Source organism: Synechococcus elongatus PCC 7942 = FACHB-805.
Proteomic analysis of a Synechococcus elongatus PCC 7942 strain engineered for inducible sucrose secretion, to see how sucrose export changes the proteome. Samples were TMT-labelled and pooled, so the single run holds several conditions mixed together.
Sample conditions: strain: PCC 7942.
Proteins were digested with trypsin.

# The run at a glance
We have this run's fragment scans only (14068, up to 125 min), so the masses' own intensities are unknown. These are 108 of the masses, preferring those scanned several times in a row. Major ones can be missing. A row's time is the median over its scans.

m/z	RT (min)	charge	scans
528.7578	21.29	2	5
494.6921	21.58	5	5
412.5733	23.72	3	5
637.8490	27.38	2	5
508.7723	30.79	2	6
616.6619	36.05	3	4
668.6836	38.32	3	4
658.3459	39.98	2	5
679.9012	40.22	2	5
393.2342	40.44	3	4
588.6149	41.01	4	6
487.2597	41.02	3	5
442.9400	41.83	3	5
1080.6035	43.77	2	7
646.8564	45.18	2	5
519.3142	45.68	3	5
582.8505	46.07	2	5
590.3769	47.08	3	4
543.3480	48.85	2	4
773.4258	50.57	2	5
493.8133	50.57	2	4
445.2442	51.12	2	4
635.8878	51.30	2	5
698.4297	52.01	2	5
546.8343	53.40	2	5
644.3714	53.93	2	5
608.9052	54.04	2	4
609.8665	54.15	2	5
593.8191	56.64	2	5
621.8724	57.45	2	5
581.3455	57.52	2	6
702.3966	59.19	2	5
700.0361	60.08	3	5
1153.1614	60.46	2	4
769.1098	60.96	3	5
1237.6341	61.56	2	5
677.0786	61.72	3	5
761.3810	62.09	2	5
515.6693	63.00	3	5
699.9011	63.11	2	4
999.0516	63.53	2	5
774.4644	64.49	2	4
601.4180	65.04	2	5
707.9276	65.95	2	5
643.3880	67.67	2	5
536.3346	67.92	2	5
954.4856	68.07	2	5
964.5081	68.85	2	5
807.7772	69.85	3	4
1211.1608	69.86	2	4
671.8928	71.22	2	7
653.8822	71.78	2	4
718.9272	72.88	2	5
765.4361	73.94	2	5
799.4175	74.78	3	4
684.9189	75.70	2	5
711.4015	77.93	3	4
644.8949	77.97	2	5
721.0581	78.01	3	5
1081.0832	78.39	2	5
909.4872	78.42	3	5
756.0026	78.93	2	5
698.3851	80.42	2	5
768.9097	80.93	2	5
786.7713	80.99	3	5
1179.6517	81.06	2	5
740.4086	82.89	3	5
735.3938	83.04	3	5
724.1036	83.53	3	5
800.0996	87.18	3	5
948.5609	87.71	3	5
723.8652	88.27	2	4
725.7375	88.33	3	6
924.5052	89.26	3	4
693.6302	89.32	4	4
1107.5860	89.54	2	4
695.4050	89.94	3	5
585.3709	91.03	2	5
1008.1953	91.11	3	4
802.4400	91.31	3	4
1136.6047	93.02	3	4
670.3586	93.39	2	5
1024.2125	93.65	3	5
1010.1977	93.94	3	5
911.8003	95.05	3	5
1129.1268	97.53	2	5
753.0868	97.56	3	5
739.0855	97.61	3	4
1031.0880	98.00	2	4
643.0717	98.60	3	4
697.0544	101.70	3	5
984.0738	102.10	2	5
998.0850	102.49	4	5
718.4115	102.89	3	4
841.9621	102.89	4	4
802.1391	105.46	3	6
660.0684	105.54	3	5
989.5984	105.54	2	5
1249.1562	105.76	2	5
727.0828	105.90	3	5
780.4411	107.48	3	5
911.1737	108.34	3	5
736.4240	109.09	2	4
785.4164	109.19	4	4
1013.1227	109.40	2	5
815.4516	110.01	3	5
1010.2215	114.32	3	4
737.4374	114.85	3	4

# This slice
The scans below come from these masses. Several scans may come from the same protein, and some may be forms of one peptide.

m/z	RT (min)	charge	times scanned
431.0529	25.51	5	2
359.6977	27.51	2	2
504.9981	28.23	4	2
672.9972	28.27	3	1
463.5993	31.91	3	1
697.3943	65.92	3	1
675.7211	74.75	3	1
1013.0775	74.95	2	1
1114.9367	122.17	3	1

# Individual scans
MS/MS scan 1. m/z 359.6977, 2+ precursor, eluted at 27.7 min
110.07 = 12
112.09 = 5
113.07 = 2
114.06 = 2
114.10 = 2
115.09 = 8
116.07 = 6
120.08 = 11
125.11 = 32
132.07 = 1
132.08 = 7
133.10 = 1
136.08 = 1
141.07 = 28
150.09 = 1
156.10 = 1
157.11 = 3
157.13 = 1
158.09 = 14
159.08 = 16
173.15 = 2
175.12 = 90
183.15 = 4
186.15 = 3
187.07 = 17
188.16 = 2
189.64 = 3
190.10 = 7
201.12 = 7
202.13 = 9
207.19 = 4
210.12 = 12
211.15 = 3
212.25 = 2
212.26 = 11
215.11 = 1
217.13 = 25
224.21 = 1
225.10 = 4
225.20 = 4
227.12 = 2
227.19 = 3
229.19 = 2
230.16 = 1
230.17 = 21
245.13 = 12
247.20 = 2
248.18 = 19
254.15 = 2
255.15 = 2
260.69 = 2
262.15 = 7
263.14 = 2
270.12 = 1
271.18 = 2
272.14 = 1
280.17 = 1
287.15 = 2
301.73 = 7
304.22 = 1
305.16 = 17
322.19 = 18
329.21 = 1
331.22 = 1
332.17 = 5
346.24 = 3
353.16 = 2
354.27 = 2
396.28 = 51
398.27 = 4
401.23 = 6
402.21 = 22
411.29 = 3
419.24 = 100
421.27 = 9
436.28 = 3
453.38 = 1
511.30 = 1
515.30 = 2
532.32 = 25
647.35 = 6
Annotation: no ion series assigned
Assignment: not identified

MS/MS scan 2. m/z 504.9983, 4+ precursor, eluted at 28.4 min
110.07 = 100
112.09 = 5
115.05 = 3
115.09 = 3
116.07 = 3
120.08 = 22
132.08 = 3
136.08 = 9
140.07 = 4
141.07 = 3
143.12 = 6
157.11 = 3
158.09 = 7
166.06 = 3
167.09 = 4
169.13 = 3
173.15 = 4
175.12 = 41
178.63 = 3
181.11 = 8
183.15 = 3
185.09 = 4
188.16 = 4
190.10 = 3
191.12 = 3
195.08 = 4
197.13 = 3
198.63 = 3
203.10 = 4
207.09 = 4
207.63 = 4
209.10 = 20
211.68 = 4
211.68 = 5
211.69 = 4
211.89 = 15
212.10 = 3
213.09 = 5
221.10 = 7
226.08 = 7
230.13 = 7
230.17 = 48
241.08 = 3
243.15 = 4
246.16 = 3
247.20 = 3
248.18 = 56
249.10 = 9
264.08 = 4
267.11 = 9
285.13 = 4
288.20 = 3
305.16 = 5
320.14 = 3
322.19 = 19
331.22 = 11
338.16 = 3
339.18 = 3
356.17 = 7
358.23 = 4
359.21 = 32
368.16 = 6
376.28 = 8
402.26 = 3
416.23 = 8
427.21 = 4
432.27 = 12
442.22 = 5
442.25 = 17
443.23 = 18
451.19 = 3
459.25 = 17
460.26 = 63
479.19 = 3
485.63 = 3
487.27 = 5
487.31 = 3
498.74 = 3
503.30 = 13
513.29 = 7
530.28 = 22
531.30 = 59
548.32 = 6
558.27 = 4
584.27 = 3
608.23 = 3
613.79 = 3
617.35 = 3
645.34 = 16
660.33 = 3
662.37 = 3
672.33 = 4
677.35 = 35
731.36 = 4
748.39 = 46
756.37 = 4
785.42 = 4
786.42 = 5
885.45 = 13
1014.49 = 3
Annotation: 175.12 y_1+ +R | 322.19 y_2+ +F | 459.25 y_3+ +H | 230.13 y_3++ | 530.28 y_4+ +A | 677.35 y_5+ +F | 339.18 y_5++ | 748.39 y_6+ +A | 885.45 y_7+ +H | 443.23 y_7++ | 1014.49 y_8+ +E | 558.27 y_9++ +T | 359.21 b_1+ +[+229.1629]-E | 460.26 b_2+ +T | 531.30 b_3+ +A | 645.34 b_4+ +N | 157.11 y_1-H2O+ | 158.09 y_1-NH3+ | 305.16 y_2-NH3+ | 442.22 y_3-NH3+ | 660.33 y_5-NH3+ | 731.36 y_6-NH3+ | 498.74 y_8-H2O++ | 613.79 y_10-H2O++ | 442.25 b_2-H2O+ | 513.29 b_3-H2O+ | 756.37 b_5-NH3+ | 331.22 a_1+ | 432.27 a_2+ | 503.30 a_3+ | 617.35 a_4+ | 181.11 internal HA-CO | 209.10 internal HA | 249.10 internal EH-H2O | 267.11 internal EH | 285.13 internal HF | 356.17 internal HAF | 368.16 internal TEH | 427.21 internal HAFA | 110.07 imm H | 112.09 imm R-NH3 | 120.08 imm F | 230.17 cleaved tag
Assignment: [+229.1629]-ETANQETEHAFAHFR
Posterior probability: 99%
From: Rubrerythrin (Synpcc7942_1649, Q31MP0)

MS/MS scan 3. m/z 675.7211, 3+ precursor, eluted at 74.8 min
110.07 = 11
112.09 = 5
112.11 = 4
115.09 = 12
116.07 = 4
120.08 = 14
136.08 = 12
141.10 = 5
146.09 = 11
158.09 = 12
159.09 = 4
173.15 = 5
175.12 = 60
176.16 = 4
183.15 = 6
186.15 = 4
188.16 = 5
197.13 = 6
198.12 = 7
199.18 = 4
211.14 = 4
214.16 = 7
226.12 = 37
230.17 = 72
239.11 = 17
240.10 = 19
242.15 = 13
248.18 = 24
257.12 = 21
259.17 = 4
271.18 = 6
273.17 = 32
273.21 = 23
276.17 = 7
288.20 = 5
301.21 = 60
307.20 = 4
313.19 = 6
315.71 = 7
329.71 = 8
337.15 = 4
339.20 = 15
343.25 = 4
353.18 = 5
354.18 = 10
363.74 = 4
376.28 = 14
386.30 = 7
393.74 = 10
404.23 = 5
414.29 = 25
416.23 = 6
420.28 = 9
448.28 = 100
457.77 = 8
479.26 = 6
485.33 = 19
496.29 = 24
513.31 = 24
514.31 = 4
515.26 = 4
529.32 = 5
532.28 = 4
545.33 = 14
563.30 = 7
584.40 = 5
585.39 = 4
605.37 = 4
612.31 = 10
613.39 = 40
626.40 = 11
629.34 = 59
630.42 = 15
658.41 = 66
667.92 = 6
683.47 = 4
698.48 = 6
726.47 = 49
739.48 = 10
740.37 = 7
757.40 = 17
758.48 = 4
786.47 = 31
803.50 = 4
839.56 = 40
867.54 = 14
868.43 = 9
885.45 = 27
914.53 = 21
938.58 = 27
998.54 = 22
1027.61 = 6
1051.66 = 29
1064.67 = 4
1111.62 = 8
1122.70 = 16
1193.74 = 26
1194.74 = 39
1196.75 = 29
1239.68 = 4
Annotation: 175.12 y_1+ +R | 276.17 y_2+ +T | 404.23 y_3+ +Q | 532.28 y_4+ +Q | 629.34 y_5+ +P | 757.40 y_6+ +Q | 885.45 y_7+ +Q | 998.54 y_8+ +L | 1111.62 y_9+ +L | 1239.68 y_10+ +Q | 301.21 b_1+ +[+229.1629]-A | 448.28 b_2+ +F | 545.33 b_3+ +P | 658.41 b_4+ +I | 786.47 b_5+ +Q | 914.53 b_6+ +Q | 1027.61 b_7+ +L | 158.09 y_1-NH3+ | 515.26 y_4-NH3+ | 612.31 y_5-NH3+ | 740.37 y_6-NH3+ | 868.43 y_7-NH3+ | 273.21 a_1+ | 420.28 a_2+ | 630.42 a_4+ | 758.48 a_5+ | 339.20 internal PIQ | 354.18 internal QQP | 112.09 imm R-NH3 | 120.08 imm F | 230.17 cleaved tag
Assignment: [+229.1629]-AFPIQQLLQQPQQTR
Posterior probability: 99%
From: Metal-binding possibly nucleic acid-binding protein-like (Synpcc7942_1619, Q31MS0)
Probable second peptide in the scan: [+229.1629]-ALAQLLPQLR, charge 2, m/z 676.44; its peaks: 288.20 y_2+ | 414.29 b_2+ | 485.33 b_3+ | 513.31 y_4+ | 613.39 b_4+ | 626.40 y_5+ | 726.47 b_5+ | 739.48 y_6+ | 839.56 b_6+ | 867.54 y_7+ | 938.58 y_8+ | 1051.66 y_9+ | 1064.67 b_8+

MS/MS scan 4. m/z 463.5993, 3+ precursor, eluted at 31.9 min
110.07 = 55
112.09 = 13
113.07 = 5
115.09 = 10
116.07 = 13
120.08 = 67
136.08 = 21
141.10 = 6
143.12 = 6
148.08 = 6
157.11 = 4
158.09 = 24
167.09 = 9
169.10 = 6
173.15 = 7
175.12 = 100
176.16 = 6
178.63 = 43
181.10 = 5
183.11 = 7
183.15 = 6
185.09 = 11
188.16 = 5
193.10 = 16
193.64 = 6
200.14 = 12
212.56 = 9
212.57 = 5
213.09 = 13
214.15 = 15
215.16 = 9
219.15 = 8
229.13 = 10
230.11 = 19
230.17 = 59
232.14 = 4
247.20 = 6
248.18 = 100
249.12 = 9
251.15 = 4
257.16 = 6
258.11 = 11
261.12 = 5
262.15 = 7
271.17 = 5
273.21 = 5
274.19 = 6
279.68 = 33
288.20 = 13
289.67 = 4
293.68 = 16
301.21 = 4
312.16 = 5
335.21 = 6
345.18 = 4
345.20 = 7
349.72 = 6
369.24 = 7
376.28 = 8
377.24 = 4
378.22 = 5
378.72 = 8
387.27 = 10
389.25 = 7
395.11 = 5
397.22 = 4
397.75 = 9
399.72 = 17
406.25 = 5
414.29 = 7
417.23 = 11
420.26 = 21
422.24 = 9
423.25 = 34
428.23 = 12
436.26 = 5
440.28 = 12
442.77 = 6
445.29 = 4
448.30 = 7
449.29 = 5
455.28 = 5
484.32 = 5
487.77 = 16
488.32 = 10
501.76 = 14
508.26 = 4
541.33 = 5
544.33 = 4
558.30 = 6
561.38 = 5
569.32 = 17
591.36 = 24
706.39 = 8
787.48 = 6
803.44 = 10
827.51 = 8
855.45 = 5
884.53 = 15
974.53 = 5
Annotation: 175.12 y_1+ +R | 274.19 y_2+ +V | 387.27 y_3+ +L | 591.36 y_5+ +GF | 706.39 y_6+ +D | 803.44 y_7+ +P | 193.64 b_1++ +[+229.1629]-R | 293.68 b_3++ +AE | 399.72 b_5++ +PD | 855.45 b_6+ +G | 428.23 b_6++ | 501.76 b_7++ +F | 558.30 b_8++ +L | 157.11 y_1-H2O+ | 158.09 y_1-NH3+ | 257.16 y_2-NH3+ | 345.18 y_6-NH3++ | 440.28 b_2-NH3+ | 569.32 b_3-NH3+ | 112.09 imm R-NH3 | 120.08 imm F | 230.17 cleaved tag
Assignment: [+229.1629]-RAEPDGFLVR
Posterior probability: 99%
From: Probable proteinase (Synpcc7942_1622, Q31MR7)

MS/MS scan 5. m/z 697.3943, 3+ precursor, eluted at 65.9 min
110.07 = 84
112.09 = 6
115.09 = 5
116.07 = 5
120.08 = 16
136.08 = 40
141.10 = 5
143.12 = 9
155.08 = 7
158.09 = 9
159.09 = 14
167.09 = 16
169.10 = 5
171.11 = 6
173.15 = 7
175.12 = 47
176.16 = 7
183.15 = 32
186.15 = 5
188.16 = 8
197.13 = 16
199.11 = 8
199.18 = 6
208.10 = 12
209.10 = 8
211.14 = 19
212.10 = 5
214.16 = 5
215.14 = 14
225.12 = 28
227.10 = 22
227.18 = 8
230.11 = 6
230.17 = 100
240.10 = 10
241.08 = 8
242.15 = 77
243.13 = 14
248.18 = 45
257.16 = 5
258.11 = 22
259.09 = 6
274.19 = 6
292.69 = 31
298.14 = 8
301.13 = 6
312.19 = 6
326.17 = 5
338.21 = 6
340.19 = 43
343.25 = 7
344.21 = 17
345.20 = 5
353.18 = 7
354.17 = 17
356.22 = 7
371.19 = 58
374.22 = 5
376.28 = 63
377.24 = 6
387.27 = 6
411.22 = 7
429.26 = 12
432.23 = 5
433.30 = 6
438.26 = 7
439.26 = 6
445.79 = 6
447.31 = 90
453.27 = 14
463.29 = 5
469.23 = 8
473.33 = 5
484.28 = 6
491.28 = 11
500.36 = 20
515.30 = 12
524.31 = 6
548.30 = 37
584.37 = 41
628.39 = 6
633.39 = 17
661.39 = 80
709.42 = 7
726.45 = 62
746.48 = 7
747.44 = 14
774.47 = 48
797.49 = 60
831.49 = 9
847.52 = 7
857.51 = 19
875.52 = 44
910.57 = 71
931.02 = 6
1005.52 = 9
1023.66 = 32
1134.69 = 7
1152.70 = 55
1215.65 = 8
Annotation: 376.28 y_1+ +K[+229.1629] | 447.31 y_2+ +A | 584.37 y_3+ +H | 292.69 y_3++ | 747.44 y_4+ +Y | 374.22 y_4++ | 1005.52 y_6+ +EE | 1215.65 y_8+ +PI | 344.21 b_1+ +[+229.1629]-N | 491.28 b_2+ +F | 548.30 b_3+ +G | 661.39 b_4+ +L | 774.47 b_5+ +L | 875.52 b_6+ +T | 857.51 b_6-H2O+ | 463.29 a_2+ | 633.39 a_4+ | 746.48 a_5+ | 847.52 a_6+ | 312.19 internal LTP | 340.19 internal PIE | 469.23 internal PIEE | 110.07 imm H | 120.08 imm F | 136.08 imm Y | 230.17 cleaved tag
Assignment: [+229.1629]-NFGLLTPIEEYHAK[+229.1629]
Posterior probability: 99%
From: Rubrerythrin (Synpcc7942_1649, Q31MP0)

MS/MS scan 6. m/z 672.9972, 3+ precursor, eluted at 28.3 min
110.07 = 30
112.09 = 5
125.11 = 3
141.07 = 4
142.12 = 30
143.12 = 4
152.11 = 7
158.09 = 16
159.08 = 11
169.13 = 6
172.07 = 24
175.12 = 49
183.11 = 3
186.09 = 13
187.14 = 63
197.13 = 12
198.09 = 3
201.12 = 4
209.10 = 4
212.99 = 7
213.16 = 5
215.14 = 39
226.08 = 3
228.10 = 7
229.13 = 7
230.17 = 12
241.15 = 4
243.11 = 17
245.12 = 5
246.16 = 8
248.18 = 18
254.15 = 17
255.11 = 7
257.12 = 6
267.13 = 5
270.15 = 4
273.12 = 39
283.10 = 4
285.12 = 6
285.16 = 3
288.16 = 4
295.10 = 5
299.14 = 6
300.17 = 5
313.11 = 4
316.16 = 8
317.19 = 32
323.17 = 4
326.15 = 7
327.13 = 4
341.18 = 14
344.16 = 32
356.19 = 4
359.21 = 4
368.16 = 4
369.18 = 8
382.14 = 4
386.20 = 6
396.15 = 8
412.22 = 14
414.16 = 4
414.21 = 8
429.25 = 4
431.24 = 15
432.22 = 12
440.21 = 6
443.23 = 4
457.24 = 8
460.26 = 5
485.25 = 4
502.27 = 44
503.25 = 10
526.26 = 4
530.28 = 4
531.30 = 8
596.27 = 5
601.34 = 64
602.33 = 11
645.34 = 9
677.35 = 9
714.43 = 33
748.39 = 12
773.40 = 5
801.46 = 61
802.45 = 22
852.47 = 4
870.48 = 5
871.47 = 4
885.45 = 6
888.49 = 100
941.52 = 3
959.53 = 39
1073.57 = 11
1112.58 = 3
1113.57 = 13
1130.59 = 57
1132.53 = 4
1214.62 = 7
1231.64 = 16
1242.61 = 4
Same neutral mass as scan 2, in a different charge state and at about the same time. Recurring here: scan 2's b_3+, b_4+, y_1+, y_4+, y_5+, y_6+, y_7+ and y_7++.
Annotation: 175.12 y_1+ +R | 530.28 y_4+ +AHF | 677.35 y_5+ +F | 748.39 y_6+ +A | 885.45 y_7+ +H | 443.23 y_7++ | 359.21 b_1+ +[+229.1629]-E | 460.26 b_2+ +T | 531.30 b_3+ +A | 645.34 b_4+ +N | 773.40 b_5+ +Q | 1132.53 b_8+ +ETE | 158.09 y_1-NH3+ | 110.07 imm H | 112.09 imm R-NH3 | 230.17 cleaved tag
Assignment: [+229.1629]-ETANQETEHAFAHFR
Posterior probability: 90%
From: Rubrerythrin (Synpcc7942_1649, Q31MP0)

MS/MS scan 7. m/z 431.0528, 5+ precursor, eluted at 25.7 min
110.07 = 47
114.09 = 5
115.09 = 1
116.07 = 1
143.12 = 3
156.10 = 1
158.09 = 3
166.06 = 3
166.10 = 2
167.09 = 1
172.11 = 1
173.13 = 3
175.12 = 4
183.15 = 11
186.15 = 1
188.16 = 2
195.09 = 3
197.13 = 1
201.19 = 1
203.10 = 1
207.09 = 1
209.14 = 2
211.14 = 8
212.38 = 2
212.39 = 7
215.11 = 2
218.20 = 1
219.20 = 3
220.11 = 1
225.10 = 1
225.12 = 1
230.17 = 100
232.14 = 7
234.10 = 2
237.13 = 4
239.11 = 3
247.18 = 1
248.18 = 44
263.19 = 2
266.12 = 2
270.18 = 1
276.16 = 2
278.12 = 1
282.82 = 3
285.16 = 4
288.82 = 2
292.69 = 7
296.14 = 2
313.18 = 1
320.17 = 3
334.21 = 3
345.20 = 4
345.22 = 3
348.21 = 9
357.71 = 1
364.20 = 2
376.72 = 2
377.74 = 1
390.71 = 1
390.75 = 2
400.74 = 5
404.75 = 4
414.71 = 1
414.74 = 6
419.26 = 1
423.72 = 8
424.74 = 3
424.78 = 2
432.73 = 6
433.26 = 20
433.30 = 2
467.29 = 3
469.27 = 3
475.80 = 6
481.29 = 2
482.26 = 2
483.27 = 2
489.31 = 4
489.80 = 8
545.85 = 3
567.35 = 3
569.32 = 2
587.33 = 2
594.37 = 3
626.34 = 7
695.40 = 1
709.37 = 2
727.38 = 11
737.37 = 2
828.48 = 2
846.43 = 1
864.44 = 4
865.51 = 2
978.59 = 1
Annotation: no ion series assigned
Assignment: none found

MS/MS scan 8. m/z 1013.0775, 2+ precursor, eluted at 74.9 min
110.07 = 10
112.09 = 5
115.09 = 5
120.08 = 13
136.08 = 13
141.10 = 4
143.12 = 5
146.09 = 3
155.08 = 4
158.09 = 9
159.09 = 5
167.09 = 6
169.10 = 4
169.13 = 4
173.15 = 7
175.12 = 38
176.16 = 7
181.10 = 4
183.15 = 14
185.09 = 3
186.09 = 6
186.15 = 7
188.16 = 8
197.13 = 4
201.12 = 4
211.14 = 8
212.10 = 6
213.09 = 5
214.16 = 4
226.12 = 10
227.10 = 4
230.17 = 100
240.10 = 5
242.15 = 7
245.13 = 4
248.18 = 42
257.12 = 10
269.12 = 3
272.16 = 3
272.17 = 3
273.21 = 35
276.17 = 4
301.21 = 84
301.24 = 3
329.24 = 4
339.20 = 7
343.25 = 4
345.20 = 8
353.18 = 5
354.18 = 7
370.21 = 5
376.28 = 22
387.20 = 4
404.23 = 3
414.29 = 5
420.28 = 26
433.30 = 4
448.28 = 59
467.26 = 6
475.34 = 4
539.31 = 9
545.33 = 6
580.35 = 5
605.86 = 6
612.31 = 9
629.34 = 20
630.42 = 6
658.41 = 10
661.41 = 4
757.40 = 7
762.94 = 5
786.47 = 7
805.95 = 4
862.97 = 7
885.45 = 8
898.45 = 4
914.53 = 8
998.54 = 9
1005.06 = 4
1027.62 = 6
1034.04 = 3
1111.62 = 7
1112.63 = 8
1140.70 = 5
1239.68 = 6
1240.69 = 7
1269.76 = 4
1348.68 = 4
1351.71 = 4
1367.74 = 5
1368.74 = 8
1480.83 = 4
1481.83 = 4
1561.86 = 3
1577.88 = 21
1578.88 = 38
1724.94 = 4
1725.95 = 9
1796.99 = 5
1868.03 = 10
Same neutral mass as scan 3, in a different charge state and at about the same time. The peaks in common include that scan's y_2+, y_3+, y_5+, y_6+, y_7+, y_8+, y_9+ and y_10+.
Annotation: 175.12 y_1+ +R | 276.17 y_2+ +T | 404.23 y_3+ +Q | 629.34 y_5+ +PQ | 757.40 y_6+ +Q | 885.45 y_7+ +Q | 998.54 y_8+ +L | 1111.62 y_9+ +L | 1239.68 y_10+ +Q | 1367.74 y_11+ +Q | 1480.83 y_12+ +I | 1577.88 y_13+ +P | 1724.94 y_14+ +F | 862.97 y_14++ | 301.21 b_1+ +[+229.1629]-A | 448.28 b_2+ +F | 545.33 b_3+ +P | 658.41 b_4+ +I | 786.47 b_5+ +Q | 914.53 b_6+ +Q | 1027.62 b_7+ +L | 1140.70 b_8+ +L | 158.09 y_1-NH3+ | 387.20 y_3-NH3+ | 612.31 y_5-NH3+ | 273.21 a_1+ | 420.28 a_2+ | 630.42 a_4+ | 183.15 internal PI-CO | 211.14 internal PI | 214.16 internal IQ-CO | 226.12 internal QP | 242.15 internal IQ | 245.13 internal FP | 257.12 internal QQ | 339.20 internal PIQ | 354.18 internal QQP | 370.21 internal IQQ | 467.26 internal PIQQ | 580.35 internal PIQQL | 112.09 imm R-NH3 | 120.08 imm F | 230.17 cleaved tag | 1112.63 y_9+ isotope | 1240.69 y_10+ isotope | 1368.74 y_11+ isotope | 1481.83 y_12+ isotope | 1578.88 y_13+ isotope
Assignment: [+229.1629]-AFPIQQLLQQPQQTR
Posterior probability: 99%
From: Metal-binding possibly nucleic acid-binding protein-like (Synpcc7942_1619, Q31MS0)

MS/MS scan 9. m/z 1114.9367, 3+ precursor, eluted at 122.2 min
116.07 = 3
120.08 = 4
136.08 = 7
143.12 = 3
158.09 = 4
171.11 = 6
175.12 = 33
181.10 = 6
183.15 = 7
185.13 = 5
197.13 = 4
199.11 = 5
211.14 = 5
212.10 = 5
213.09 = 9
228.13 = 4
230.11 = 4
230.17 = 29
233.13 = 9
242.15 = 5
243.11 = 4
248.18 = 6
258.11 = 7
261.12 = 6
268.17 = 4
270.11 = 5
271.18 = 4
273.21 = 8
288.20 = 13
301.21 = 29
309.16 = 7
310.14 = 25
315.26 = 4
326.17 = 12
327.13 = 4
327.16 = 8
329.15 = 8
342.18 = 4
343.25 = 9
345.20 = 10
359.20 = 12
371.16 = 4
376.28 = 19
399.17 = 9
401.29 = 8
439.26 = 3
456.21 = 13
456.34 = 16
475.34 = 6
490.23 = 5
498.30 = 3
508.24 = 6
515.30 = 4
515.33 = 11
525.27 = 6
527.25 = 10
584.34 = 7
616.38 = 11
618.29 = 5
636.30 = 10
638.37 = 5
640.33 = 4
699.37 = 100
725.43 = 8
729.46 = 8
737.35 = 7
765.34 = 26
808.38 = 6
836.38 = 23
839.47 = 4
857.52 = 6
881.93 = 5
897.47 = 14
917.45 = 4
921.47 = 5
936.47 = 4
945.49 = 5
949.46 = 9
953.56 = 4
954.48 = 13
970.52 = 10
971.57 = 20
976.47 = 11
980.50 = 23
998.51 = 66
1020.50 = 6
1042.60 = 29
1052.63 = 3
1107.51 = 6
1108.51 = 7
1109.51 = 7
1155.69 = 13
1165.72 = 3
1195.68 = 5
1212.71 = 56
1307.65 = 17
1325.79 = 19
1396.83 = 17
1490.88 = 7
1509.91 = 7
Annotation: 175.12 y_1+ +R | 288.20 y_2+ +L | 401.29 y_3+ +I | 515.33 y_4+ +N | 616.38 y_5+ +T | 729.46 y_6+ +L | 857.52 y_7+ +Q | 971.57 y_8+ +N | 1042.60 y_9+ +A | 1155.69 y_10+ +I | 1212.71 y_11+ +G | 1325.79 y_12+ +L | 1396.83 y_13+ +A | 1509.91 y_14+ +L | 301.21 b_1+ +[+229.1629]-A | 584.34 b_3+ +PW | 699.37 b_4+ +D | 897.47 b_6+ +PT | 998.51 b_7+ +T | 1307.65 b_10+ +PPD | 158.09 y_1-NH3+ | 271.18 y_2-NH3+ | 498.30 y_4-NH3+ | 953.56 y_8-H2O+ | 1195.68 y_11-NH3+ | 980.50 b_7-H2O+ | 273.21 a_1+ | 970.52 a_7+ | 143.12 internal LG-CO | 171.11 internal LG | 181.10 internal PT-H2O | 185.13 internal AL | 199.11 internal PT | 212.10 internal TQ-H2O | 213.09 internal DP | 228.13 internal NI | 230.11 internal TQ | 242.15 internal QL | 243.11 internal NQ | 258.11 internal QE | 309.16 internal PTQ-H2O | 310.14 internal PPD | 327.16 internal PTQ | 329.15 internal QEA | 399.17 internal PWD | 456.21 internal PTQE | 508.24 internal PPDPT | 527.25 internal PTQEA | 636.30 internal PPDPTQ | 640.33 internal PTQEAL | 230.17 cleaved tag
Assignment: [+229.1629]-APWDPTTPPDPTQEALALGIANQLTNILR
Posterior probability: 99%
From: 15-cis-phytoene synthase (crtB, P37269)

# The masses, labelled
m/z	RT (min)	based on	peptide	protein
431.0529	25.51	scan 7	unlabelled	-
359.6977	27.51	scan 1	unlabelled	-
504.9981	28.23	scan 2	[+229.1629]-ETANQETEHAFAHFR	Rubrerythrin (Q31MP0)
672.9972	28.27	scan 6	[+229.1629]-ETANQETEHAFAHFR	Rubrerythrin (Q31MP0)
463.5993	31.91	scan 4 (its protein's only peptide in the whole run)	[+229.1629]-RAEPDGFLVR	Probable proteinase (Q31MR7) (rests on one peptide)
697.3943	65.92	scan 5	[+229.1629]-NFGLLTPIEEYHAK[+229.1629]	Rubrerythrin (Q31MP0)
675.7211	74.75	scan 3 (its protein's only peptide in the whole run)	[+229.1629]-AFPIQQLLQQPQQTR	Metal-binding possibly nucleic acid-binding protein-like (Q31MS0) (rests on one peptide)
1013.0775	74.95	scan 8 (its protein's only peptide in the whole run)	[+229.1629]-AFPIQQLLQQPQQTR	Metal-binding possibly nucleic acid-binding protein-like (Q31MS0) (rests on one peptide)
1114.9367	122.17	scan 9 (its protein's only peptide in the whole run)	[+229.1629]-APWDPTTPPDPTQEALALGIANQLTNILR	crtB (rests on one peptide)

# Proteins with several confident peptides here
- Scans 2, 5 and 6: 2 peptides of Rubrerythrin (Synpcc7942_1649, Q31MP0). These scans cover residues 47-61 and 142-155 of its 238 residues.